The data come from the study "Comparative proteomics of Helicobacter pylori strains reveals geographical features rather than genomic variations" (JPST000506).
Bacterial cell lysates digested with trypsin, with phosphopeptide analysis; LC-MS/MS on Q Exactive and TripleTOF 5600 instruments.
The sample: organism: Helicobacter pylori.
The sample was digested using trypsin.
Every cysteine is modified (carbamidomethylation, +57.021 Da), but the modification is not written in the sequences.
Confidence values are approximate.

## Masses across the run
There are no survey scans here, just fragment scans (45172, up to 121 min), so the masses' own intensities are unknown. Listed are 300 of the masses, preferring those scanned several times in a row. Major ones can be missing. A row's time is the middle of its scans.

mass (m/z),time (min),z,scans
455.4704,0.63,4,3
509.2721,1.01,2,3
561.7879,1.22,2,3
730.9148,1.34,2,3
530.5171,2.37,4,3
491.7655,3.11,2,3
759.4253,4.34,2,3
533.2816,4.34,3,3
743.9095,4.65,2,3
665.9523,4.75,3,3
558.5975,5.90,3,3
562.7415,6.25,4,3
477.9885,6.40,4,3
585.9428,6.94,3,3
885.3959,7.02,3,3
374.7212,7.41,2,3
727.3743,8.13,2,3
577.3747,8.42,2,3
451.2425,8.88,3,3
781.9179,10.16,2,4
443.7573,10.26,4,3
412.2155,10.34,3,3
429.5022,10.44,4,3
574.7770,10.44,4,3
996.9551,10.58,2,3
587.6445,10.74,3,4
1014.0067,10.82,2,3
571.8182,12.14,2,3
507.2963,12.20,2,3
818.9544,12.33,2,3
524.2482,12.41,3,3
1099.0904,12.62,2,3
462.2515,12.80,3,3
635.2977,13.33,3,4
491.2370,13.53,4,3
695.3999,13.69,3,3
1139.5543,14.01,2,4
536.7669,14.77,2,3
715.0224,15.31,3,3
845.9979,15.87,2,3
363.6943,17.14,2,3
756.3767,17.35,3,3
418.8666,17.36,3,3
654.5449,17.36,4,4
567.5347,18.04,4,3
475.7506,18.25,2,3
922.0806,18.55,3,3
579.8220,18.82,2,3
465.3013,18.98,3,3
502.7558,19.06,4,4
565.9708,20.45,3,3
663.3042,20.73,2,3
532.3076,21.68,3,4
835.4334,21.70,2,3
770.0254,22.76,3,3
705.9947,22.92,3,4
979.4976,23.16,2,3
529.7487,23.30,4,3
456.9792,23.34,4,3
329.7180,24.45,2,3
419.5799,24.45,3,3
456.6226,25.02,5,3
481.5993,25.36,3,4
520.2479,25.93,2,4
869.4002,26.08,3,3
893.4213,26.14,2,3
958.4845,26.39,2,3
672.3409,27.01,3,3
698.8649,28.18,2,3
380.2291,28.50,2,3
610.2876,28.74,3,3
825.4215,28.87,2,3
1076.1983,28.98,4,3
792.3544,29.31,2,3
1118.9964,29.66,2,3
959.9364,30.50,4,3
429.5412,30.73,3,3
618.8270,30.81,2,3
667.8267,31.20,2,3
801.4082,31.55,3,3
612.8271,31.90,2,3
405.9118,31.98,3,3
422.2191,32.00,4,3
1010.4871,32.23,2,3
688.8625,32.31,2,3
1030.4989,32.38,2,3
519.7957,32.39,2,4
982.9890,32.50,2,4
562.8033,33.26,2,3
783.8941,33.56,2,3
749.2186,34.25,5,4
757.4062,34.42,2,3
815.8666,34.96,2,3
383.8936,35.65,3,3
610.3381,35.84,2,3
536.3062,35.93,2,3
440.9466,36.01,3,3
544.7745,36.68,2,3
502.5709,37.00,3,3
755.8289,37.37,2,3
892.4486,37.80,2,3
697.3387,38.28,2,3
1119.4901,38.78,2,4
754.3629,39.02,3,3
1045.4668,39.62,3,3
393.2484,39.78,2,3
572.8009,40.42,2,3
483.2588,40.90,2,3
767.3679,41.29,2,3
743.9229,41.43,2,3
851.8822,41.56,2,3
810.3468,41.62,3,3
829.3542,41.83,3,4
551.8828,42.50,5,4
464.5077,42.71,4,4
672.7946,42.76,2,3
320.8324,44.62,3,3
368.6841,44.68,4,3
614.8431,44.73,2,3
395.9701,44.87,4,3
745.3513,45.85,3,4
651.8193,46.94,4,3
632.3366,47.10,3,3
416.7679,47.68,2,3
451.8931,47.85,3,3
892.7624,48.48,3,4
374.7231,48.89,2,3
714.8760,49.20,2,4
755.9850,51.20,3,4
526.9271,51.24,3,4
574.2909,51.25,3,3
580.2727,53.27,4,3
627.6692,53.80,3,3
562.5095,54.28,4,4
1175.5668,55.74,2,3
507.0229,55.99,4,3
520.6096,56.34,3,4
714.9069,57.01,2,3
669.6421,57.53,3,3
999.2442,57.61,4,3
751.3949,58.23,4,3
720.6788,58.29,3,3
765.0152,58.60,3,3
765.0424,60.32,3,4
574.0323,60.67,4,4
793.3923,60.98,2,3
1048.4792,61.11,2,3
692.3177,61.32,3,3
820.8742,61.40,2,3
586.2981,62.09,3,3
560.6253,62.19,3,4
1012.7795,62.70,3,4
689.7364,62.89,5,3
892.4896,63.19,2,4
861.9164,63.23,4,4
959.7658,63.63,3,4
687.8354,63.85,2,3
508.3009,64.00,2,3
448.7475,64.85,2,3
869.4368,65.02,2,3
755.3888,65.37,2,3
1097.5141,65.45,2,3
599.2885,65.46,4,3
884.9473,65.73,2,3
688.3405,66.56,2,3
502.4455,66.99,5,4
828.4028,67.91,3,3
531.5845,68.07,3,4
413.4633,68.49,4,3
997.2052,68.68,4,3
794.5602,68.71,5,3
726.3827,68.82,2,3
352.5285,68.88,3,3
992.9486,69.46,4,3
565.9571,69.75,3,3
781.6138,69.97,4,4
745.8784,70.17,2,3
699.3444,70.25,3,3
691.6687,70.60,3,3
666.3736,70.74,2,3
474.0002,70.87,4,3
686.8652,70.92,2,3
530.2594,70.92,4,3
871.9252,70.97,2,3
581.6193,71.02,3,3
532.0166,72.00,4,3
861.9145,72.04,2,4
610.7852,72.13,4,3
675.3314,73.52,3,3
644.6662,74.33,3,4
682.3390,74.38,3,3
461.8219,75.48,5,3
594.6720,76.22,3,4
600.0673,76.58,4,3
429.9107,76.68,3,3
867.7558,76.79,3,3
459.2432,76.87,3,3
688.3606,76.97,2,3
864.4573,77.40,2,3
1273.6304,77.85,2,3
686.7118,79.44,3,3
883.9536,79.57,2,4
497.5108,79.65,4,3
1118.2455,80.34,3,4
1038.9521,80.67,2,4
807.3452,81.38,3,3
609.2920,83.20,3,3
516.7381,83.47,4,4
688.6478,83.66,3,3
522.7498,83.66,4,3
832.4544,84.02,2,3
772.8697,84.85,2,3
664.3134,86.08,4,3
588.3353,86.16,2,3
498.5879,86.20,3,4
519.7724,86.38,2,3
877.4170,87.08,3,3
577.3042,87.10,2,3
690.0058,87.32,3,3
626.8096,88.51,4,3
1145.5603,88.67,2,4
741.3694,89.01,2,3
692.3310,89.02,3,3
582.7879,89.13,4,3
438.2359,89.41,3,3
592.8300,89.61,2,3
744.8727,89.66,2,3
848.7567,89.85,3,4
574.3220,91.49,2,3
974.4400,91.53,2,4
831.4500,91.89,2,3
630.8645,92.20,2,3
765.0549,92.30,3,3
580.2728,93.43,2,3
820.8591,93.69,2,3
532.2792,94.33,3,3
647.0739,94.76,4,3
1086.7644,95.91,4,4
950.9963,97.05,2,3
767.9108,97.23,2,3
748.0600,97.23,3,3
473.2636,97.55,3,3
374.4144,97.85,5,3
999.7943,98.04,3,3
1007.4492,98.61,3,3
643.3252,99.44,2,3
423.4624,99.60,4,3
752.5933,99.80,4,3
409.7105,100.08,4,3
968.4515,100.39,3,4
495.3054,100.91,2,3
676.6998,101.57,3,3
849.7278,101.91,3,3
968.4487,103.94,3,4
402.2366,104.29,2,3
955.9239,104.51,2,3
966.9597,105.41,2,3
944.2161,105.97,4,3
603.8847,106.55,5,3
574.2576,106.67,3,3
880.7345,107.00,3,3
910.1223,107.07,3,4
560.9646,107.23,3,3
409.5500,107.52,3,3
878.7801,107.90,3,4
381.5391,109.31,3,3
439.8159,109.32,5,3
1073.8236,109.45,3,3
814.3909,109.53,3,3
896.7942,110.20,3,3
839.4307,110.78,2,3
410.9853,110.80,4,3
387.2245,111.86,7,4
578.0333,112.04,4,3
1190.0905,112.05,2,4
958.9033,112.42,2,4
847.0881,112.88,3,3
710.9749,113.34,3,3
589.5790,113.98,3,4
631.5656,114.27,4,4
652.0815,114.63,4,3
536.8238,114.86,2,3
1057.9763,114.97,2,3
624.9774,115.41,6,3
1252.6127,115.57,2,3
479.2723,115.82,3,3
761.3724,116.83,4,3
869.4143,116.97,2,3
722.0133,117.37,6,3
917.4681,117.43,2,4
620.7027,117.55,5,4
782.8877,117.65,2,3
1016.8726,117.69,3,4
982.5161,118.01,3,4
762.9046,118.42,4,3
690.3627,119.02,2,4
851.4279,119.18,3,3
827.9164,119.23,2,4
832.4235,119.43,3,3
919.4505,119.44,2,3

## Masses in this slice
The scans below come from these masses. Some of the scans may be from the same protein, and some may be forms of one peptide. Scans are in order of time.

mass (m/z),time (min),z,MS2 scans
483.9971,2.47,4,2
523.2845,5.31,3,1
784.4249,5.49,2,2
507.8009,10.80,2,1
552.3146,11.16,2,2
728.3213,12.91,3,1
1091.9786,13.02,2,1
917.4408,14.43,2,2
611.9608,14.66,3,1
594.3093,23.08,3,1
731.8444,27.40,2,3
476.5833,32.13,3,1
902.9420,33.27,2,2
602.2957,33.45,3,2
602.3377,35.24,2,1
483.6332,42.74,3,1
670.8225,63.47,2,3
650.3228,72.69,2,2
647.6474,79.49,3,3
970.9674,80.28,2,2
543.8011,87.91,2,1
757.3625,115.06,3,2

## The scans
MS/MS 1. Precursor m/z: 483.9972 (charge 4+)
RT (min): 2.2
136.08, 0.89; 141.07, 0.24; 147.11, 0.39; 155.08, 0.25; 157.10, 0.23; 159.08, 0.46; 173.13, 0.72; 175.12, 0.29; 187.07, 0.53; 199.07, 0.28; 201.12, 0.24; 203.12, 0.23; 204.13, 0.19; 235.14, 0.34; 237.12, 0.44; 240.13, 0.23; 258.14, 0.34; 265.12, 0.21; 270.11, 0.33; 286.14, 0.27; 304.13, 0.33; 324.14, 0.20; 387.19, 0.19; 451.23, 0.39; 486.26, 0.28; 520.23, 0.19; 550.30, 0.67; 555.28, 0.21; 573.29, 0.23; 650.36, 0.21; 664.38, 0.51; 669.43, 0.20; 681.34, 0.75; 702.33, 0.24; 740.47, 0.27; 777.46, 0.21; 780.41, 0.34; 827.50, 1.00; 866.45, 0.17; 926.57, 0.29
Proposed sequence: KEEVSEPGDANIFRVDK
Posterior probability: 0.99
Close rivals: none
Source protein: Transcriptional regulatory protein ArsR (arsR, O24973)
Interpreted peaks:
147.11 y(1)
664.38 y(5)
777.46 y(6)
258.14 b(2)
387.19 b(3)
486.26 b(4)
573.29 b(5)
702.33 b(6)
240.13 b(2)-H2O
555.28 b(5)-H2O
270.11 int PGD

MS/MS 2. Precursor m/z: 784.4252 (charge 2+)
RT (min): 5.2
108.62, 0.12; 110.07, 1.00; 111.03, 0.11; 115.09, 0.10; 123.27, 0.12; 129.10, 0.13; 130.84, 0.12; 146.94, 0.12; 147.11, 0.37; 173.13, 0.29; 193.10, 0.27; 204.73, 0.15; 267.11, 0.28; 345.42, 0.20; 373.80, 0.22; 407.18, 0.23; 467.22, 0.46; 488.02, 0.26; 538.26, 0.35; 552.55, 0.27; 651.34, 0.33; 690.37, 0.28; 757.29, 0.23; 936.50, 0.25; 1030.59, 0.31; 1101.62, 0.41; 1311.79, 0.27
Proposed sequence: SIEHALNLGSNTAIK
Posterior probability: 0.90
Close rivals: none
Source protein: 7-cyano-7-deazaguanine synthase (queC, O25356)
Interpreted peaks:
147.11 y(1)
690.37 y(7)
1030.59 y(10)
1101.62 y(11)
467.22 b(4)
538.26 b(5)
651.34 b(6)
129.10 y(1)-H2O
173.13 a(2)
267.11 int EH
110.07 immonium H

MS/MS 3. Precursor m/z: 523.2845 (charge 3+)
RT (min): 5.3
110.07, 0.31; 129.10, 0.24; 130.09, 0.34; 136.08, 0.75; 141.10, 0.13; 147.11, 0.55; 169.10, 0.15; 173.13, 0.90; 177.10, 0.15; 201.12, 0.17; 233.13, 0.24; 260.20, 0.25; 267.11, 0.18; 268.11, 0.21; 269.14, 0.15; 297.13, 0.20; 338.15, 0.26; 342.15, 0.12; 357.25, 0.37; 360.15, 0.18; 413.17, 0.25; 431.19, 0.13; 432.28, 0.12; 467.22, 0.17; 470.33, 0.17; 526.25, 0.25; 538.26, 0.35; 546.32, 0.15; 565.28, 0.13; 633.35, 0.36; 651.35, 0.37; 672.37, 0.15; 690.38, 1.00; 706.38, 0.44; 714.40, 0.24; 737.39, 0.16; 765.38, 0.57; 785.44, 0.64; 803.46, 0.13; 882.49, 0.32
Same neutral mass as scan 2, in a different charge state and at about the same time. The peaks in common include that scan's b(4), b(5), b(6), y(1) and y(7).
Proposed sequence: SIEHALNLGSNTAIK
Posterior probability: 0.99
Close rivals: none
Source protein: 7-cyano-7-deazaguanine synthase (queC, O25356)
Interpreted peaks:
147.11 y(1)
260.20 y(2)
432.28 y(4)
546.32 y(5)
633.35 y(6)
690.38 y(7)
803.46 y(8)
201.12 b(2)
467.22 b(4)
538.26 b(5)
651.35 b(6)
765.38 b(7)
129.10 y(1)-H2O
130.09 y(1)-NH3
672.37 y(7)-H2O
785.44 y(8)-H2O
173.13 a(2)
737.39 a(7)
267.11 int EH
338.15 int EHA
360.15 int GSNT
110.07 immonium H
Probable second peptide in the scan: YPAEDLPIK (2+, m/z 523.28): y(3) 357.25, y(4) 470.33, y(6) 714.40, y(8) 882.49

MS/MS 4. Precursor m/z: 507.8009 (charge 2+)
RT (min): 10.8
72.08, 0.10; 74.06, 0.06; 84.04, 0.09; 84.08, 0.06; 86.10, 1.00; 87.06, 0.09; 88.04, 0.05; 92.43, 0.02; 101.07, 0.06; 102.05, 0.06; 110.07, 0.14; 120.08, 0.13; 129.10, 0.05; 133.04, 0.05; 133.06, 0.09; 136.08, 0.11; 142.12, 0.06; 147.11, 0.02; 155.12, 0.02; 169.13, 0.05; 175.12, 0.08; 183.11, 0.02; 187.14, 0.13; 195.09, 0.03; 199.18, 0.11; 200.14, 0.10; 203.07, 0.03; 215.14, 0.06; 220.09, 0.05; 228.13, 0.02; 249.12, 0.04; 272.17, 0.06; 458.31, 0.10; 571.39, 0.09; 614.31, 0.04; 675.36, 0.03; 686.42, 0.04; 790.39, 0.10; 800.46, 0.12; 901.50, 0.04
Proposed sequence: ITNDIGLIR
Posterior probability: 0.99
Close rivals: none
Source protein: ABC transporter permease (B0X56_03955, A0ABD6QX55)
Interpreted peaks:
175.12 y(1)
458.31 y(4)
571.39 y(5)
686.42 y(6)
800.46 y(7)
901.50 y(8)
215.14 b(2)
614.31 b(6)
187.14 a(2)
74.06 immonium T
86.10 immonium L/I
87.06 immonium N
88.04 immonium D

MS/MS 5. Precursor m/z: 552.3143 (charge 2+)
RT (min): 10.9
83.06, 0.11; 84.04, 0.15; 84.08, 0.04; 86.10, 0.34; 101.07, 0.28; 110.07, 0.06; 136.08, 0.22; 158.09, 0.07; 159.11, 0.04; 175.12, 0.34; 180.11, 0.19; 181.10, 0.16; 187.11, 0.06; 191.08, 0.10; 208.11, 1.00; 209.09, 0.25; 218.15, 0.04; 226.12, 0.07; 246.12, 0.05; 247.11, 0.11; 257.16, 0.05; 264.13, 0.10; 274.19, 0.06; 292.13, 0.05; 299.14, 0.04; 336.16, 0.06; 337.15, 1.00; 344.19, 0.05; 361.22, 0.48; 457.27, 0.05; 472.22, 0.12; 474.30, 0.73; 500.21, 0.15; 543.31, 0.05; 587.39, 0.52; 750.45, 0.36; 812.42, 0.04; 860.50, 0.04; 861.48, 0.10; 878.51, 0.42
Proposed sequence: QPQYIISVR
Posterior probability: 0.99
Close rivals: none
Source protein: Transcriptional regulatory protein ArsR (arsR, O24973)
Interpreted peaks:
175.12 y(1)
274.19 y(2)
361.22 y(3)
474.30 y(4)
587.39 y(5)
750.45 y(6)
878.51 y(7)
226.12 b(2)
158.09 y(1)-NH3
257.16 y(2)-NH3
344.19 y(3)-NH3
457.27 y(4)-NH3
860.50 y(7)-H2O
861.48 y(7)-NH3
208.11 b(2)-H2O
209.09 b(2)-NH3
336.16 b(3)-H2O
337.15 b(3)-NH3
500.21 b(4)-NH3
812.42 b(7)-H2O
101.07 a(1)
543.31 p-H2O 2+
159.11 int SV-CO
187.11 int SV
264.13 int QY-CO
292.13 int QY
84.04 immonium Q-NH3
86.10 immonium L/I
136.08 immonium Y

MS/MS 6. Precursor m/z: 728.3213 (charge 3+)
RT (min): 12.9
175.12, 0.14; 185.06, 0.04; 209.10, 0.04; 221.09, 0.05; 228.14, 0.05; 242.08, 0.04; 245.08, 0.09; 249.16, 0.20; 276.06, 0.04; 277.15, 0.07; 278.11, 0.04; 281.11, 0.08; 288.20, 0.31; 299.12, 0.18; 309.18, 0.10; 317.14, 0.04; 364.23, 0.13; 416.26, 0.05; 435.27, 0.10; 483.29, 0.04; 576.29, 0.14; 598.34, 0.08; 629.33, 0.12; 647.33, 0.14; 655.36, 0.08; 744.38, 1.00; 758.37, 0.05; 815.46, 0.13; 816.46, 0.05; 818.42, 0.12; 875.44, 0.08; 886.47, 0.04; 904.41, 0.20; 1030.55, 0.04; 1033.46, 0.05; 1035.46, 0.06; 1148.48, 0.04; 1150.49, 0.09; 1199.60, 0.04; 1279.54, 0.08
Proposed sequence: ILHAYGYGCDECPACQLR
Posterior probability: 0.99
Close rivals: none
Source protein: a variant or close relative of 7-cyano-7-deazaguanine synthase (queC, O25356)
Interpreted peaks:
175.12 y(1)
288.20 y(2)
416.26 y(3)
576.29 y(4)
647.33 y(5)
744.38 y(6)
904.41 y(7)
1033.46 y(8)
1148.48 y(9)
364.23 b(3)
435.27 b(4)
598.34 b(5)
655.36 b(6)
818.42 b(7)
875.44 b(8)
1035.46 b(9)
1150.49 b(10)
1279.54 b(11)
209.10 int HA
221.09 int YG
245.08 int DE
276.06 int CD
278.11 int GYG
Probable second peptide in the scan: IYSTQYDINAQKEPEDLR (3+, m/z 728.36): b(2) 277.15, y(5) 629.33, y(6) 758.37, y(7) 886.47, y(10) 1199.60

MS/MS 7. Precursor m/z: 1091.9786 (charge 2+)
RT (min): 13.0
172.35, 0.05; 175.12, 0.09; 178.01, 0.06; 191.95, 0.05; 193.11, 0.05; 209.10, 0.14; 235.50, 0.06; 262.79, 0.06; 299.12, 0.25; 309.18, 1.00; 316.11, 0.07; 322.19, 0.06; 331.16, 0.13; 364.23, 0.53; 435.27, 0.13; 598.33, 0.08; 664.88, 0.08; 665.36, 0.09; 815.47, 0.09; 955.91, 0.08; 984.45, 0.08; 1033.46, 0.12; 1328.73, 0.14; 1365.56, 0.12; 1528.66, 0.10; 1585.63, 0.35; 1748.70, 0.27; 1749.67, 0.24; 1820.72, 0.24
Same neutral mass as scan 6, at another charge and at about the same time. Shared peaks include that scan's b(3), b(4), b(5), y(1) and y(8).
Proposed sequence: ILHAYGYGCDECPACQLR
Posterior probability: 0.90
Close rivals: none
Source protein: a variant or close relative of 7-cyano-7-deazaguanine synthase (queC, O25356)
Interpreted peaks:
175.12 y(1)
1033.46 y(8)
1365.56 y(11)
1585.63 y(13)
1748.70 y(14)
364.23 b(3)
435.27 b(4)
598.33 b(5)
1749.67 b(15)-H2O
322.19 int LHA

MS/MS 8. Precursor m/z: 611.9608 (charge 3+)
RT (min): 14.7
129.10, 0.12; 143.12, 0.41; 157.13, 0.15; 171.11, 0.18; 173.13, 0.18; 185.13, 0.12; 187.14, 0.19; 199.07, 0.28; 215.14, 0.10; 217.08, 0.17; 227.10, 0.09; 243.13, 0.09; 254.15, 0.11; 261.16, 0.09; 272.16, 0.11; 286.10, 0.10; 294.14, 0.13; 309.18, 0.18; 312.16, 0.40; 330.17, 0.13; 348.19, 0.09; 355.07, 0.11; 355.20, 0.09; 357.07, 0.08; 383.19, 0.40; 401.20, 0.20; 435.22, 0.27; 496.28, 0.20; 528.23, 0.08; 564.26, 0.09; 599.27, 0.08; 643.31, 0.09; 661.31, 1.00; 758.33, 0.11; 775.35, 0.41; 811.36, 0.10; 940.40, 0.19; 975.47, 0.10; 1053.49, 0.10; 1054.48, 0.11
Proposed sequence: ESIAIESESINPESSNK
Posterior probability: 0.99
Close rivals: none
Source protein: Transcriptional regulatory protein ArsR (arsR, O24973)
Interpreted peaks:
261.16 y(2)
348.19 y(3)
435.22 y(4)
564.26 y(5)
661.31 y(6)
775.35 y(7)
975.47 y(9)
217.08 b(2)
330.17 b(3)
401.20 b(4)
129.10 y(1)-H2O
758.33 y(7)-NH3
199.07 b(2)-H2O
312.16 b(3)-H2O
383.19 b(4)-H2O
496.28 b(5)-H2O
157.13 int IA-CO
185.13 int IA
215.14 int IE-CO
227.10 int PE
243.13 int IE
Probable second peptide in the scan: GITIATSHIEYETENR (3+, m/z 611.97): b(2) 171.11, b(3) 272.16, y(6) 811.36, y(7) 940.40, y(8) 1053.49

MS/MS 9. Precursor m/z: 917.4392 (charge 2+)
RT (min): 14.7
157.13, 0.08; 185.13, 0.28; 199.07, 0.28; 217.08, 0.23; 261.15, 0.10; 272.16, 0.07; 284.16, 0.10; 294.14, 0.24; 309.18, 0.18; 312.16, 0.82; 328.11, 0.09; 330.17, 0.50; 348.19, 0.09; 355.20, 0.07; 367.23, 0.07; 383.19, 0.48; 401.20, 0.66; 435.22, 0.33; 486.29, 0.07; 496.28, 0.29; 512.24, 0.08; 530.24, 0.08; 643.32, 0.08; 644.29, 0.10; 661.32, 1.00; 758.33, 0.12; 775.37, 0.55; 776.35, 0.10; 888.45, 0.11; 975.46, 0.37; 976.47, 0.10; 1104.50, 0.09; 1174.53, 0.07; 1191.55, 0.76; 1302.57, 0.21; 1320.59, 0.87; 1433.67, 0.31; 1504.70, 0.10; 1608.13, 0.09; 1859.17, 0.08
The same neutral mass as scan 8, at another charge and at about the same time. The peaks in common include that scan's b(3), b(4), y(2), y(3), y(4), y(6), y(7) and y(9).
Proposed sequence: ESIAIESESINPESSNK
Posterior probability: 0.99
Close rivals: none
Source protein: Transcriptional regulatory protein ArsR (arsR, O24973)
Interpreted peaks:
261.15 y(2)
348.19 y(3)
435.22 y(4)
661.32 y(6)
775.37 y(7)
888.45 y(8)
975.46 y(9)
1104.50 y(10)
1191.55 y(11)
1320.59 y(12)
1433.67 y(13)
1504.70 y(14)
217.08 b(2)
330.17 b(3)
401.20 b(4)
643.32 b(6)
644.29 y(6)-NH3
758.33 y(7)-NH3
1174.53 y(11)-NH3
1302.57 y(12)-H2O
199.07 b(2)-H2O
312.16 b(3)-H2O
383.19 b(4)-H2O
496.28 b(5)-H2O
157.13 int IA-CO
185.13 int IA
272.16 int SIA

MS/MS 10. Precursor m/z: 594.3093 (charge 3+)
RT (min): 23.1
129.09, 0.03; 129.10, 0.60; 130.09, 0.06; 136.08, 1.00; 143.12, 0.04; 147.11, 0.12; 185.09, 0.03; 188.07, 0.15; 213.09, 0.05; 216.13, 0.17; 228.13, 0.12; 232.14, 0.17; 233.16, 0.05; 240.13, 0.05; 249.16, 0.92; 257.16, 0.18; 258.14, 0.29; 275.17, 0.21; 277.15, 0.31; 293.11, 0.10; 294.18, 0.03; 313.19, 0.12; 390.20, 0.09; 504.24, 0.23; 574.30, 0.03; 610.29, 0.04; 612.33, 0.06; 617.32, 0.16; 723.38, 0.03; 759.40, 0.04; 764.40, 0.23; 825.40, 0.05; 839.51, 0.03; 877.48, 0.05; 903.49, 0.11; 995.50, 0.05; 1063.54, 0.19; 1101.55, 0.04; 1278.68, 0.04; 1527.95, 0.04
Proposed sequence: LYEPSKGEIFINDQK
Posterior probability: 0.99
Close rivals: none
Source protein: ABC transporter permease (B0X56_03955, A0ABD6QX55)
Interpreted peaks:
147.11 y(1)
275.17 y(2)
390.20 y(3)
504.24 y(4)
617.32 y(5)
764.40 y(6)
877.48 y(7)
1063.54 y(9)
1278.68 y(11)
277.15 b(2)
129.10 y(1)-H2O
130.09 y(1)-NH3
257.16 y(2)-H2O
258.14 y(2)-NH3
249.16 a(2)
185.09 int PS
216.13 int SK
228.13 int IN
293.11 int YE
313.19 int PSK
612.33 int PSKGEI
136.08 immonium Y

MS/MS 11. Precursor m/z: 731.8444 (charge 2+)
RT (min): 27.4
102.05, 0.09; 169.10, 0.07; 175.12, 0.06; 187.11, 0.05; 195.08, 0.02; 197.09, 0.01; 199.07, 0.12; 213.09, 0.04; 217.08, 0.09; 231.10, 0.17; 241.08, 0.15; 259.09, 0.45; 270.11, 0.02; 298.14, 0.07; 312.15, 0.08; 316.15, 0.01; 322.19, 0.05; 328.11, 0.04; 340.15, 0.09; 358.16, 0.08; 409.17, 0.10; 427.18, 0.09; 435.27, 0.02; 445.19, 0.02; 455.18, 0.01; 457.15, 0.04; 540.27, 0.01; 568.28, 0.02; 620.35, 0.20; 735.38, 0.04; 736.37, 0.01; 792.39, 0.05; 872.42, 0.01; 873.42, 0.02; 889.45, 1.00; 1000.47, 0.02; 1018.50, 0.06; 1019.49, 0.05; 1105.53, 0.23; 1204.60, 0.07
Proposed sequence: EEVSEPGDANIFR
Posterior probability: 0.99
Close rivals: none
Source protein: Transcriptional regulatory protein ArsR (arsR, O24973)
Interpreted peaks:
175.12 y(1)
322.19 y(2)
435.27 y(3)
620.35 y(5)
735.38 y(6)
792.39 y(7)
889.45 y(8)
1018.50 y(9)
1105.53 y(10)
1204.60 y(11)
259.09 b(2)
358.16 b(3)
445.19 b(4)
872.42 y(8)-NH3
241.08 b(2)-H2O
340.15 b(3)-H2O
427.18 b(4)-H2O
102.05 a(1)
231.10 a(2)
169.10 int VS-H2O
187.11 int VS
199.07 int SE-H2O
217.08 int SE
270.11 int PGD
298.14 int EVS-H2O
316.15 int EVS

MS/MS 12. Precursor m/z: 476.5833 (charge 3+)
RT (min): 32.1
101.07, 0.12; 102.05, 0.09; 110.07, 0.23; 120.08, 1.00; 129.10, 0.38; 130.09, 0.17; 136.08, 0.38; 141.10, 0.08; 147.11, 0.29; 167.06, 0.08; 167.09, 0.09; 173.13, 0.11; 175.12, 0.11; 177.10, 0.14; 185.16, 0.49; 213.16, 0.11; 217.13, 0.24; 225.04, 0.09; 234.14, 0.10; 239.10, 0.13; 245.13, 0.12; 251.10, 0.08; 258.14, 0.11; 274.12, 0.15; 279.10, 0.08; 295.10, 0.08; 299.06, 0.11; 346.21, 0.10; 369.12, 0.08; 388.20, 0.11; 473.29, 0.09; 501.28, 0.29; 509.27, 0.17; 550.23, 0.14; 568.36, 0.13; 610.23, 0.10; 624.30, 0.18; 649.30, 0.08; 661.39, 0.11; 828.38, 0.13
Proposed sequence: KVCLVGFDYAQK
Posterior probability: 0.99
Close rivals: none
Source protein: 7-cyano-7-deazaguanine synthase (queC, O25356)
Interpreted peaks:
147.11 y(1)
346.21 y(3)
509.27 y(4)
624.30 y(5)
828.38 y(7)
388.20 b(3)
501.28 b(4)
129.10 y(1)-H2O
130.09 y(1)-NH3
258.14 y(2)-NH3
473.29 a(4)
185.16 int LV-CO
213.16 int LV
251.10 int DY-CO
274.12 int CL
279.10 int DY
101.07 immonium Q
120.08 immonium F
136.08 immonium Y

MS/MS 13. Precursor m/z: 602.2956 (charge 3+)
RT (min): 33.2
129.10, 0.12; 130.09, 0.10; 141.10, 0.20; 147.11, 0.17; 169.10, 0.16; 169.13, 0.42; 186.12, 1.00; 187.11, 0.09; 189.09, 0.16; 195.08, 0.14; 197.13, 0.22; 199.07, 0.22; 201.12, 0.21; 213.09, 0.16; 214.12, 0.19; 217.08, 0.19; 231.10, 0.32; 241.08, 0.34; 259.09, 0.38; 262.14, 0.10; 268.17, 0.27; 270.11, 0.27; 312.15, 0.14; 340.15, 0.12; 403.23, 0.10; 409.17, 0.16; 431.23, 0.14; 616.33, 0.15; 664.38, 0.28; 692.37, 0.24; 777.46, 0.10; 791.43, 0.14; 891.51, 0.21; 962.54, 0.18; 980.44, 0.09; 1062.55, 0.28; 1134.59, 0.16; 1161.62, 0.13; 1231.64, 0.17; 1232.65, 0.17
Relative to scan 1, the neutral mass is about 128.09 Da lighter. Shared peaks include that scan's y(1), y(5) and y(6). Shifted by that mass: that scan's b(3) to 259.09 (b(2) here).
Proposed sequence: EEVSEPGDANIFRVDK
Posterior probability: 0.99
Close rivals: none
Source protein: Transcriptional regulatory protein ArsR (arsR, O24973)
Interpreted peaks:
147.11 y(1)
262.14 y(2)
664.38 y(5)
777.46 y(6)
891.51 y(7)
962.54 y(8)
1134.59 y(10)
1231.64 y(11)
616.33 y(11) 2+
259.09 b(2)
129.10 y(1)-H2O
130.09 y(1)-NH3
241.08 b(2)-H2O
340.15 b(3)-H2O
231.10 a(2)
270.11 int PGD
1232.65 y(11) isotope

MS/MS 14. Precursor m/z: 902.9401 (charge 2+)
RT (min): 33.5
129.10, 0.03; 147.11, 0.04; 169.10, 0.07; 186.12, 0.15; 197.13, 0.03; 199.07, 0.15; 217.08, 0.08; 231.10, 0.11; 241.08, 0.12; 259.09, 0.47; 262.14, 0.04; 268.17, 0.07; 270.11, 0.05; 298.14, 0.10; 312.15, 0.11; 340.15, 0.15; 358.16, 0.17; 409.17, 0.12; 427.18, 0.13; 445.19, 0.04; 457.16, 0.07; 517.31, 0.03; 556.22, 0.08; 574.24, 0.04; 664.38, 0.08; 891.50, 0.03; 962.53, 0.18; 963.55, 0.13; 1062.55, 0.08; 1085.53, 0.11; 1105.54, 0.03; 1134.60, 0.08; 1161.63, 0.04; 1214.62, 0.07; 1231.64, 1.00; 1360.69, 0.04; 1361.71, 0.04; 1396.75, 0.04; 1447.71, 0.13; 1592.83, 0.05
The same neutral mass as scan 13, at another charge and at about the same time. Recurring here: scan 13's b(2), y(1), y(2), y(5), y(7), y(8), y(10) and y(11).
Proposed sequence: EEVSEPGDANIFRVDK
Posterior probability: 0.99
Close rivals: none
Source protein: Transcriptional regulatory protein ArsR (arsR, O24973)
Interpreted peaks:
147.11 y(1)
262.14 y(2)
517.31 y(4)
664.38 y(5)
891.50 y(7)
962.53 y(8)
1134.60 y(10)
1231.64 y(11)
1360.69 y(12)
1447.71 y(13)
259.09 b(2)
358.16 b(3)
445.19 b(4)
574.24 b(5)
129.10 y(1)-H2O
1214.62 y(11)-NH3
241.08 b(2)-H2O
340.15 b(3)-H2O
427.18 b(4)-H2O
556.22 b(5)-H2O
231.10 a(2)
199.07 int SE-H2O
217.08 int SE
270.11 int PGD

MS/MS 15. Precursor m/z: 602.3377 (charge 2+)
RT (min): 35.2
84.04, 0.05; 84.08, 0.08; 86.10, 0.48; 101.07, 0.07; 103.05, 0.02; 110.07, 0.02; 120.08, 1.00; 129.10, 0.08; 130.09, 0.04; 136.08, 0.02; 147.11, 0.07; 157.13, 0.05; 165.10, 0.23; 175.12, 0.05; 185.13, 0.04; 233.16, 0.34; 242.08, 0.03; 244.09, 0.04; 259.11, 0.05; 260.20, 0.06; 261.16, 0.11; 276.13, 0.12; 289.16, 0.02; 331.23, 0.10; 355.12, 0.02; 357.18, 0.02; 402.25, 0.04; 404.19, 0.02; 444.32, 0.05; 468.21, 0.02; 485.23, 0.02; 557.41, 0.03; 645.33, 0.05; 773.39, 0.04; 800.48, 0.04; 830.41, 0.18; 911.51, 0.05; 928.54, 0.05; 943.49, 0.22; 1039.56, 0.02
Proposed sequence: FQQNEIIALK
Posterior probability: 0.99
Close rivals: none
Source protein: ABC transporter permease (B0X56_03955, A0ABD6QX55)
Interpreted peaks:
147.11 y(1)
260.20 y(2)
331.23 y(3)
444.32 y(4)
557.41 y(5)
800.48 y(7)
928.54 y(8)
276.13 b(2)
404.19 b(3)
129.10 y(1)-H2O
130.09 y(1)-NH3
911.51 y(8)-NH3
259.11 b(2)-NH3
1039.56 b(9)-H2O
157.13 int IA-CO
185.13 int IA
244.09 int NE
357.18 int NEI
485.23 int QNEI
84.04 immonium E-H2O
84.08 immonium K-NH3
86.10 immonium L/I
101.07 immonium Q
120.08 immonium F

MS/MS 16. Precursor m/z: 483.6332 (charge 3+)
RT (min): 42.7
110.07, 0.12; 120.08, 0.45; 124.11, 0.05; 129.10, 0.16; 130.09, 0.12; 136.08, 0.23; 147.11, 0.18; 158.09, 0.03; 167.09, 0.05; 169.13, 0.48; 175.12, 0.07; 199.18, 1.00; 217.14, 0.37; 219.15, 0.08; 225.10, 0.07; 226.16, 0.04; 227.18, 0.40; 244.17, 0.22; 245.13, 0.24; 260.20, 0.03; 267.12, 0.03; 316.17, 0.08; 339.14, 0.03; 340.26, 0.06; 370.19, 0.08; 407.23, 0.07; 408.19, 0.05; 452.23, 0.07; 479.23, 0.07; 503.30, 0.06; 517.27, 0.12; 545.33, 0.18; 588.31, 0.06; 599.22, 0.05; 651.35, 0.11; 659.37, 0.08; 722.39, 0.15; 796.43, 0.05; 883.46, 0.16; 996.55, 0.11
Proposed sequence: LIILISHNPSTLK
Posterior probability: 0.99
Close rivals: none
Source protein: ABC transporter permease (B0X56_03955, A0ABD6QX55)
Interpreted peaks:
147.11 y(1)
260.20 y(2)
545.33 y(5)
659.37 y(6)
796.43 y(7)
883.46 y(8)
996.55 y(9)
227.18 b(2)
340.26 b(3)
129.10 y(1)-H2O
130.09 y(1)-NH3
199.18 a(2)
225.10 int SH
339.14 int SHN
452.23 int ISHN
110.07 immonium H

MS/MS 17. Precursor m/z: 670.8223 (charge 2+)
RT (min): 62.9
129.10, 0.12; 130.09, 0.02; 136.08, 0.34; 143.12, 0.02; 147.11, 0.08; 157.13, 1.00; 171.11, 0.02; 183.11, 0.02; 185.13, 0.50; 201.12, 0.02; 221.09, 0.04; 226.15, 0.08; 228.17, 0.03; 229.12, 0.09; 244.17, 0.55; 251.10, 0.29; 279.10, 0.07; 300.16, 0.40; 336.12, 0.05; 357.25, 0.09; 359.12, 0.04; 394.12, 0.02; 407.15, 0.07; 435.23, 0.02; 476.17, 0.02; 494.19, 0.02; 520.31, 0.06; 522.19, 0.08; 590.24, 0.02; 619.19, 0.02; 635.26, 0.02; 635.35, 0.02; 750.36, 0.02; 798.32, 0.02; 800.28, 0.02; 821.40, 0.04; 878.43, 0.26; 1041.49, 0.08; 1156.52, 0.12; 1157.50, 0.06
Proposed sequence: ALDYGADDYLPK
Posterior probability: 0.99
Close rivals: none
Source protein: Transcriptional regulatory protein ArsR (arsR, O24973)
Interpreted peaks:
147.11 y(1)
244.17 y(2)
357.25 y(3)
520.31 y(4)
750.36 y(6)
821.40 y(7)
878.43 y(8)
1041.49 y(9)
1156.52 y(10)
185.13 b(2)
300.16 b(3)
129.10 y(1)-H2O
130.09 y(1)-NH3
226.15 y(2)-H2O
157.13 a(2)
201.12 int LD-CO
221.09 int YG
229.12 int LD
251.10 int DY-CO
279.10 int DY
336.12 int DYG
359.12 int GADD
394.12 int DDY
407.15 int DYGA
136.08 immonium Y

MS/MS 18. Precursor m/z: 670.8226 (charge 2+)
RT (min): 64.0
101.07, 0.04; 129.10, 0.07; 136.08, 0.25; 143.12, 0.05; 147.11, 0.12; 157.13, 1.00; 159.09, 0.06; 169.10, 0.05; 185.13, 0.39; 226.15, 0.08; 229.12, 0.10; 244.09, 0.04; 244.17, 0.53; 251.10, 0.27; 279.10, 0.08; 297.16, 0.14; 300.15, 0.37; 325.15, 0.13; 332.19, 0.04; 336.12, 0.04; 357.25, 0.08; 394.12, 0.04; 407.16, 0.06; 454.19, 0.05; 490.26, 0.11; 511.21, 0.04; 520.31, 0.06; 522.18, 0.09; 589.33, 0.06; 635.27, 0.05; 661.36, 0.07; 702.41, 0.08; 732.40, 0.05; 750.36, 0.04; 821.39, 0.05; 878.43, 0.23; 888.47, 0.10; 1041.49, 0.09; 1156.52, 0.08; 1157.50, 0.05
Same precursor as scan 17. The peaks in common include scan 17's y(1), y(2), y(3), y(4), y(6), y(8), y(9) and y(10).
Proposed sequence: ALDYGADDYLPK
Posterior probability: 0.99
Close rivals: none
Source protein: Transcriptional regulatory protein ArsR (arsR, O24973)
Interpreted peaks:
147.11 y(1)
244.17 y(2)
357.25 y(3)
520.31 y(4)
750.36 y(6)
878.43 y(8)
1041.49 y(9)
1156.52 y(10)
185.13 b(2)
300.15 b(3)
129.10 y(1)-H2O
226.15 y(2)-H2O
157.13 a(2)
229.12 int LD
244.09 int GAD
251.10 int DY-CO
279.10 int DY
336.12 int DYG
394.12 int DDY
407.16 int DYGA
136.08 immonium Y

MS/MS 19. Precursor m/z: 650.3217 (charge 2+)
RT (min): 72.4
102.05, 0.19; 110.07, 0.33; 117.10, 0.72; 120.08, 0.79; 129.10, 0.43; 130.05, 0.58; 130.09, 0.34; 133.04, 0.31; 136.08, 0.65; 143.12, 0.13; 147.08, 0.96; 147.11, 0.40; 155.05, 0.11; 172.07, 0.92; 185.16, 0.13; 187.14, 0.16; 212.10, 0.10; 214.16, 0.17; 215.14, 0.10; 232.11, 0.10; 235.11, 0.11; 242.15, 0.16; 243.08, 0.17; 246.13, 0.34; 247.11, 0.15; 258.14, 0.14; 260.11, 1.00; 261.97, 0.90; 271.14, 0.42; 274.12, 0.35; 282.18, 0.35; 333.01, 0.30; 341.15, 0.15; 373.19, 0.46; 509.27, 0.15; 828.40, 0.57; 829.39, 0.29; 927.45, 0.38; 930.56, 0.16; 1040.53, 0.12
Compared with scan 12, this peptide measures about 128.10 Da lighter. The peaks in common include that scan's y(1), y(4) and y(7). Moved by the same mass: that scan's b(3) to 260.11 (b(2) here), b(4) to 373.19 (b(3) here).
Proposed sequence: VCLVGFDYAQK
Posterior probability: 0.99
Close rivals: none
Source protein: 7-cyano-7-deazaguanine synthase (queC, O25356)
Interpreted peaks:
147.11 y(1)
509.27 y(4)
828.40 y(7)
927.45 y(8)
1040.53 y(9)
260.11 b(2)
373.19 b(3)
129.10 y(1)-H2O
130.09 y(1)-NH3
258.14 y(2)-NH3
232.11 a(2)
120.08 immonium F
133.04 immonium C(cam)
136.08 immonium Y

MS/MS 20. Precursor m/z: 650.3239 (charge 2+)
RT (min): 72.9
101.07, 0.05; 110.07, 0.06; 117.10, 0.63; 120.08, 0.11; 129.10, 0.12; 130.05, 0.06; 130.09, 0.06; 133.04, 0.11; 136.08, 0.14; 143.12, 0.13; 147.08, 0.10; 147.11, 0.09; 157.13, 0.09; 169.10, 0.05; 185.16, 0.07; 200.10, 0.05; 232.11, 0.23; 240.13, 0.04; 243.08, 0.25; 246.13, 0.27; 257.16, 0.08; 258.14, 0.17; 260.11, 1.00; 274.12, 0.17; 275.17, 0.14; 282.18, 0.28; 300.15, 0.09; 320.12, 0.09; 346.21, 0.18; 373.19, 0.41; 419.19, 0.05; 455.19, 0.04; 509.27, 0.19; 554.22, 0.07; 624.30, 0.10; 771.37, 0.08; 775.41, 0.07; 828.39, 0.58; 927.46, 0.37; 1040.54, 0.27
The same precursor as scan 19. Recurring here: scan 19's b(2), b(3), y(1), y(4), y(7), y(8) and y(9).
Proposed sequence: VCLVGFDYAQK
Posterior probability: 0.99
Close rivals: none
Source protein: 7-cyano-7-deazaguanine synthase (queC, O25356)
Interpreted peaks:
147.11 y(1)
275.17 y(2)
346.21 y(3)
509.27 y(4)
624.30 y(5)
771.37 y(6)
828.39 y(7)
927.46 y(8)
1040.54 y(9)
260.11 b(2)
373.19 b(3)
129.10 y(1)-H2O
130.09 y(1)-NH3
257.16 y(2)-H2O
258.14 y(2)-NH3
232.11 a(2)
200.10 int AQ
246.13 int CL-CO
274.12 int CL
320.12 int GFD
419.19 int VGFD
101.07 immonium Q
120.08 immonium F
133.04 immonium C(cam)
136.08 immonium Y

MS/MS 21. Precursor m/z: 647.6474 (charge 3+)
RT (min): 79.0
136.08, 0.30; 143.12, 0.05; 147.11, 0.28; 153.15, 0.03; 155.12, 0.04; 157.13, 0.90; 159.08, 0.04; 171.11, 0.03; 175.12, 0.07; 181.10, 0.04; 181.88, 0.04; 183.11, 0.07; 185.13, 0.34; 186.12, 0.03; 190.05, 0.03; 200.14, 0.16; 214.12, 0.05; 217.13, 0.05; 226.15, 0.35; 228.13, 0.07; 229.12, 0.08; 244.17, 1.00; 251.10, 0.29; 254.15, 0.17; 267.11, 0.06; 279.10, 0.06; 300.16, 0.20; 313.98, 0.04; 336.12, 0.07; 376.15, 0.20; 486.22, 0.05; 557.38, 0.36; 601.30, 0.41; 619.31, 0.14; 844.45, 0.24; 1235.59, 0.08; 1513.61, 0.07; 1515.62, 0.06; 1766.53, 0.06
Compared with scan 18, the neutral mass is about 600.29 Da heavier. Recurring here: scan 18's b(2), b(3), y(1) and y(2).
Proposed sequence: ALDYGADDYLPKPYDPK
Posterior probability: 0.90
Close rivals: none
Source protein: Transcriptional regulatory protein ArsR (arsR, O24973)
Interpreted peaks:
147.11 y(1)
244.17 y(2)
619.31 y(5)
844.45 y(7)
185.13 b(2)
300.16 b(3)
226.15 y(2)-H2O
601.30 y(5)-H2O
157.13 a(2)
229.12 int LD
251.10 int DY-CO
279.10 int DY
336.12 int DYG
376.15 int PYD
136.08 immonium Y

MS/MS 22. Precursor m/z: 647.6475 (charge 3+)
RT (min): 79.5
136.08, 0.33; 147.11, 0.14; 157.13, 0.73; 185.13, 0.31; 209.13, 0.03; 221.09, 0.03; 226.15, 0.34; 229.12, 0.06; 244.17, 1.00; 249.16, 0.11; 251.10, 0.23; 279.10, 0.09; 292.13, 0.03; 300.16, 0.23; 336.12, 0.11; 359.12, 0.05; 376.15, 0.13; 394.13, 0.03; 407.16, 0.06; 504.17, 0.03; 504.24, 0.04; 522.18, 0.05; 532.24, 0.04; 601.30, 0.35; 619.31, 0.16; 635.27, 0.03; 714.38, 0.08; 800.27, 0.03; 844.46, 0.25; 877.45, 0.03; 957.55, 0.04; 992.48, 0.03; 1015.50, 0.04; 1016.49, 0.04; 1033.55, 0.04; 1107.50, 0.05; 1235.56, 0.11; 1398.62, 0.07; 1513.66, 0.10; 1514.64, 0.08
Same precursor as scan 21. Recurring here: scan 21's b(2), b(3), y(1), y(2), y(5) and y(7).
Proposed sequence: ALDYGADDYLPKPYDPK
Posterior probability: 0.90
Close rivals: none
Source protein: Transcriptional regulatory protein ArsR (arsR, O24973)
Interpreted peaks:
147.11 y(1)
244.17 y(2)
619.31 y(5)
844.46 y(7)
185.13 b(2)
300.16 b(3)
226.15 y(2)-H2O
504.24 y(4)-H2O
601.30 y(5)-H2O
157.13 a(2)
221.09 int YG
229.12 int LD
251.10 int DY-CO
279.10 int DY
292.13 int YGA
336.12 int DYG
359.12 int GADD
376.15 int PYD
407.16 int DYGA
136.08 immonium Y

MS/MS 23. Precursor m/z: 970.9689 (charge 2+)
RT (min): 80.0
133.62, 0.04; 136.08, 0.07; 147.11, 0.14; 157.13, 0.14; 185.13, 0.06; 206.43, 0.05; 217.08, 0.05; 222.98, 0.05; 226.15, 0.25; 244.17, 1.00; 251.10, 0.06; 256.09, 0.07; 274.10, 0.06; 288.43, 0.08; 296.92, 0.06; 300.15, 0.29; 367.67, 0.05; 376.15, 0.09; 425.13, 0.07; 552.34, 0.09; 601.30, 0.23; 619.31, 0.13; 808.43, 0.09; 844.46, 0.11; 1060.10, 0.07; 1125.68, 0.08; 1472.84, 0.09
Same neutral mass as scan 22, at another charge. Shared peaks include that scan's b(2), b(3), y(1), y(2), y(5) and y(7).
Proposed sequence: ALDYGADDYLPKPYDPK
Posterior probability: 0.90
Close rivals: none
Source protein: Transcriptional regulatory protein ArsR (arsR, O24973)
Interpreted peaks:
147.11 y(1)
244.17 y(2)
619.31 y(5)
844.46 y(7)
185.13 b(2)
300.15 b(3)
226.15 y(2)-H2O
601.30 y(5)-H2O
157.13 a(2)
376.15 int PYD
136.08 immonium Y

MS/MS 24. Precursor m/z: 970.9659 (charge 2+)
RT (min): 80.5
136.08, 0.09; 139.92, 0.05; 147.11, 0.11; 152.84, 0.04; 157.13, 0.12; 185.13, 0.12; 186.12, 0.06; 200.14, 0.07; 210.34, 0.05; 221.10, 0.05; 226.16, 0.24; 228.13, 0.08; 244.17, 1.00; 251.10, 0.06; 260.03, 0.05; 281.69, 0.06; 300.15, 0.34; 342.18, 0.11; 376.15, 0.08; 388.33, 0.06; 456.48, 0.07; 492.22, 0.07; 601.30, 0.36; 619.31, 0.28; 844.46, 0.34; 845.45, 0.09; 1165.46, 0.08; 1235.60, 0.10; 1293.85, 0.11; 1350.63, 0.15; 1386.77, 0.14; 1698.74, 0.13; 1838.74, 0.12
Same neutral mass as scan 21, in a different charge state, but 2 min later. Shared peaks include scan 21's b(2), b(3), y(1), y(2), y(5) and y(7).
Proposed sequence: ALDYGADDYLPKPYDPK
Posterior probability: 0.90
Close rivals: none
Source protein: Transcriptional regulatory protein ArsR (arsR, O24973)
Interpreted peaks:
147.11 y(1)
244.17 y(2)
619.31 y(5)
844.46 y(7)
185.13 b(2)
300.15 b(3)
226.16 y(2)-H2O
601.30 y(5)-H2O
157.13 a(2)
376.15 int PYD
136.08 immonium Y

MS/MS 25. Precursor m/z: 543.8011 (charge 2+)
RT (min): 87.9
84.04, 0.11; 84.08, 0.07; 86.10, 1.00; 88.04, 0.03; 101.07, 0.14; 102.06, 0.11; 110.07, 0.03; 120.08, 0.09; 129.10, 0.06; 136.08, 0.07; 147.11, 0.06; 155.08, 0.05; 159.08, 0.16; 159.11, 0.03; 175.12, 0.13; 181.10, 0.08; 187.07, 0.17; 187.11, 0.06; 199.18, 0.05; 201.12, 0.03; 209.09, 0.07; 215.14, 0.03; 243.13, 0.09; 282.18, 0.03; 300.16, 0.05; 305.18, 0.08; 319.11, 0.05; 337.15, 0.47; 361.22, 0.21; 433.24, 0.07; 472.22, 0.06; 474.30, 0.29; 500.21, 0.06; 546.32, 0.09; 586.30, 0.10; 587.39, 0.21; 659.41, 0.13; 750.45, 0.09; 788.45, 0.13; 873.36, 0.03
Compared with scan 5, this peptide measures about 17.03 Da lighter. Recurring here: that scan's y(1), y(3), y(4), y(5) and y(6). Shifted by that mass: scan 5's b(2) to 209.09.
Proposed sequence: (pyro)-QPQYIISVR
Posterior probability: 0.99
Close rivals: none
Source protein: Transcriptional regulatory protein ArsR (arsR, O24973)
Interpreted peaks:
175.12 y(1)
361.22 y(3)
474.30 y(4)
587.39 y(5)
750.45 y(6)
209.09 b(2)
337.15 b(3)
500.21 b(4)
84.04 a(1)
181.10 a(2)
472.22 a(4)
159.11 int SV-CO
187.11 int SV
201.12 int IS
86.10 immonium L/I
101.07 immonium Q
136.08 immonium Y
Probable second peptide in the scan: DALELLQSAK (2+, m/z 544.30): y(1) 147.11, b(2) 187.07, b(3) 300.16, y(3) 305.18, y(4) 433.24, y(5) 546.32, y(6) 659.41, y(7) 788.45

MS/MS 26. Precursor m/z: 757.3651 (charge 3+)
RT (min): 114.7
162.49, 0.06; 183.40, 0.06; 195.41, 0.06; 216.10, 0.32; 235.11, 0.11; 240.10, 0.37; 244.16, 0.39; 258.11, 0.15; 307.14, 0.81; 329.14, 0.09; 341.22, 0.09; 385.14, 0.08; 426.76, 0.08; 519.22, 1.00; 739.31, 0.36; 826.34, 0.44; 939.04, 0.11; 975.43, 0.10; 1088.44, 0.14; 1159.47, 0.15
Proposed sequence: LGASNIALGVSQADFSGYPDCK
Posterior probability: 0.50
Close rivals: IGASNIALGVSQADFSGYPDCK, probability 0.35
Source protein: 7-cyano-7-deazaguanine synthase (queC, O25356)
Interpreted peaks for the first candidate:
307.14 y(2)
519.22 y(4)
739.31 y(6)
826.34 y(7)
1088.44 y(9)
1159.47 y(10)
216.10 int SQ
235.11 int FS
341.22 int ALGV

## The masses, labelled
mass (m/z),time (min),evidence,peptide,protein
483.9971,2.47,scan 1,KEEVSEPGDANIFRVDK,arsR
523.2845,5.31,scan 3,SIEHALNLGSNTAIK,queC
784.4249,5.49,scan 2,SIEHALNLGSNTAIK,queC
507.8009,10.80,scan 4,ITNDIGLIR,ABC transporter permease (A0ABD6QX55)
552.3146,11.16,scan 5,QPQYIISVR,arsR
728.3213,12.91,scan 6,ILHAYGYGCDECPACQLR,a variant or close relative of queC
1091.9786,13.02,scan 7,ILHAYGYGCDECPACQLR,a variant or close relative of queC
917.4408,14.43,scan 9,ESIAIESESINPESSNK,arsR
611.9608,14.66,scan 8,ESIAIESESINPESSNK,arsR
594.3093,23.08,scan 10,LYEPSKGEIFINDQK,ABC transporter permease (A0ABD6QX55)
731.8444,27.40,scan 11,EEVSEPGDANIFR,arsR
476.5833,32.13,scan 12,KVCLVGFDYAQK,queC
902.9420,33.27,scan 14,EEVSEPGDANIFRVDK,arsR
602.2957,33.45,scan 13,EEVSEPGDANIFRVDK,arsR
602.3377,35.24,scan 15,FQQNEIIALK,ABC transporter permease (A0ABD6QX55)
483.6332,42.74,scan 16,LIILISHNPSTLK,ABC transporter permease (A0ABD6QX55)
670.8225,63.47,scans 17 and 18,ALDYGADDYLPK,arsR
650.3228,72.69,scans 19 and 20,VCLVGFDYAQK,queC
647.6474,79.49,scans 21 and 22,ALDYGADDYLPKPYDPK,arsR
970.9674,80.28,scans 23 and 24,ALDYGADDYLPKPYDPK,arsR
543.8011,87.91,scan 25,(pyro)-QPQYIISVR,arsR
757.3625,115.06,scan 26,LGASNIALGVSQADFSGYPDCK (I or L uncertain),queC

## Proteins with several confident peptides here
- Scans 1, 5, 8, 9, 11, 13, 14, 17, 18, 21, 22, 23, 24 and 25: 7 peptides of Transcriptional regulatory protein ArsR (arsR, O24973). These scans cover residues 90-106, 122-138, 174-190 and 209-217 of its 225 residues.
- Scans 2, 3, 6, 7, 12, 19, 20 and 26: 5 peptides of 7-cyano-7-deazaguanine synthase (queC, O25356) or of its close relatives.
- Scans 4, 10, 15 and 16: 4 peptides of ABC transporter permease (B0X56_03955, A0ABD6QX55). These scans cover residues 120-128, 360-369, 386-400 and 523-535 of its 551 residues.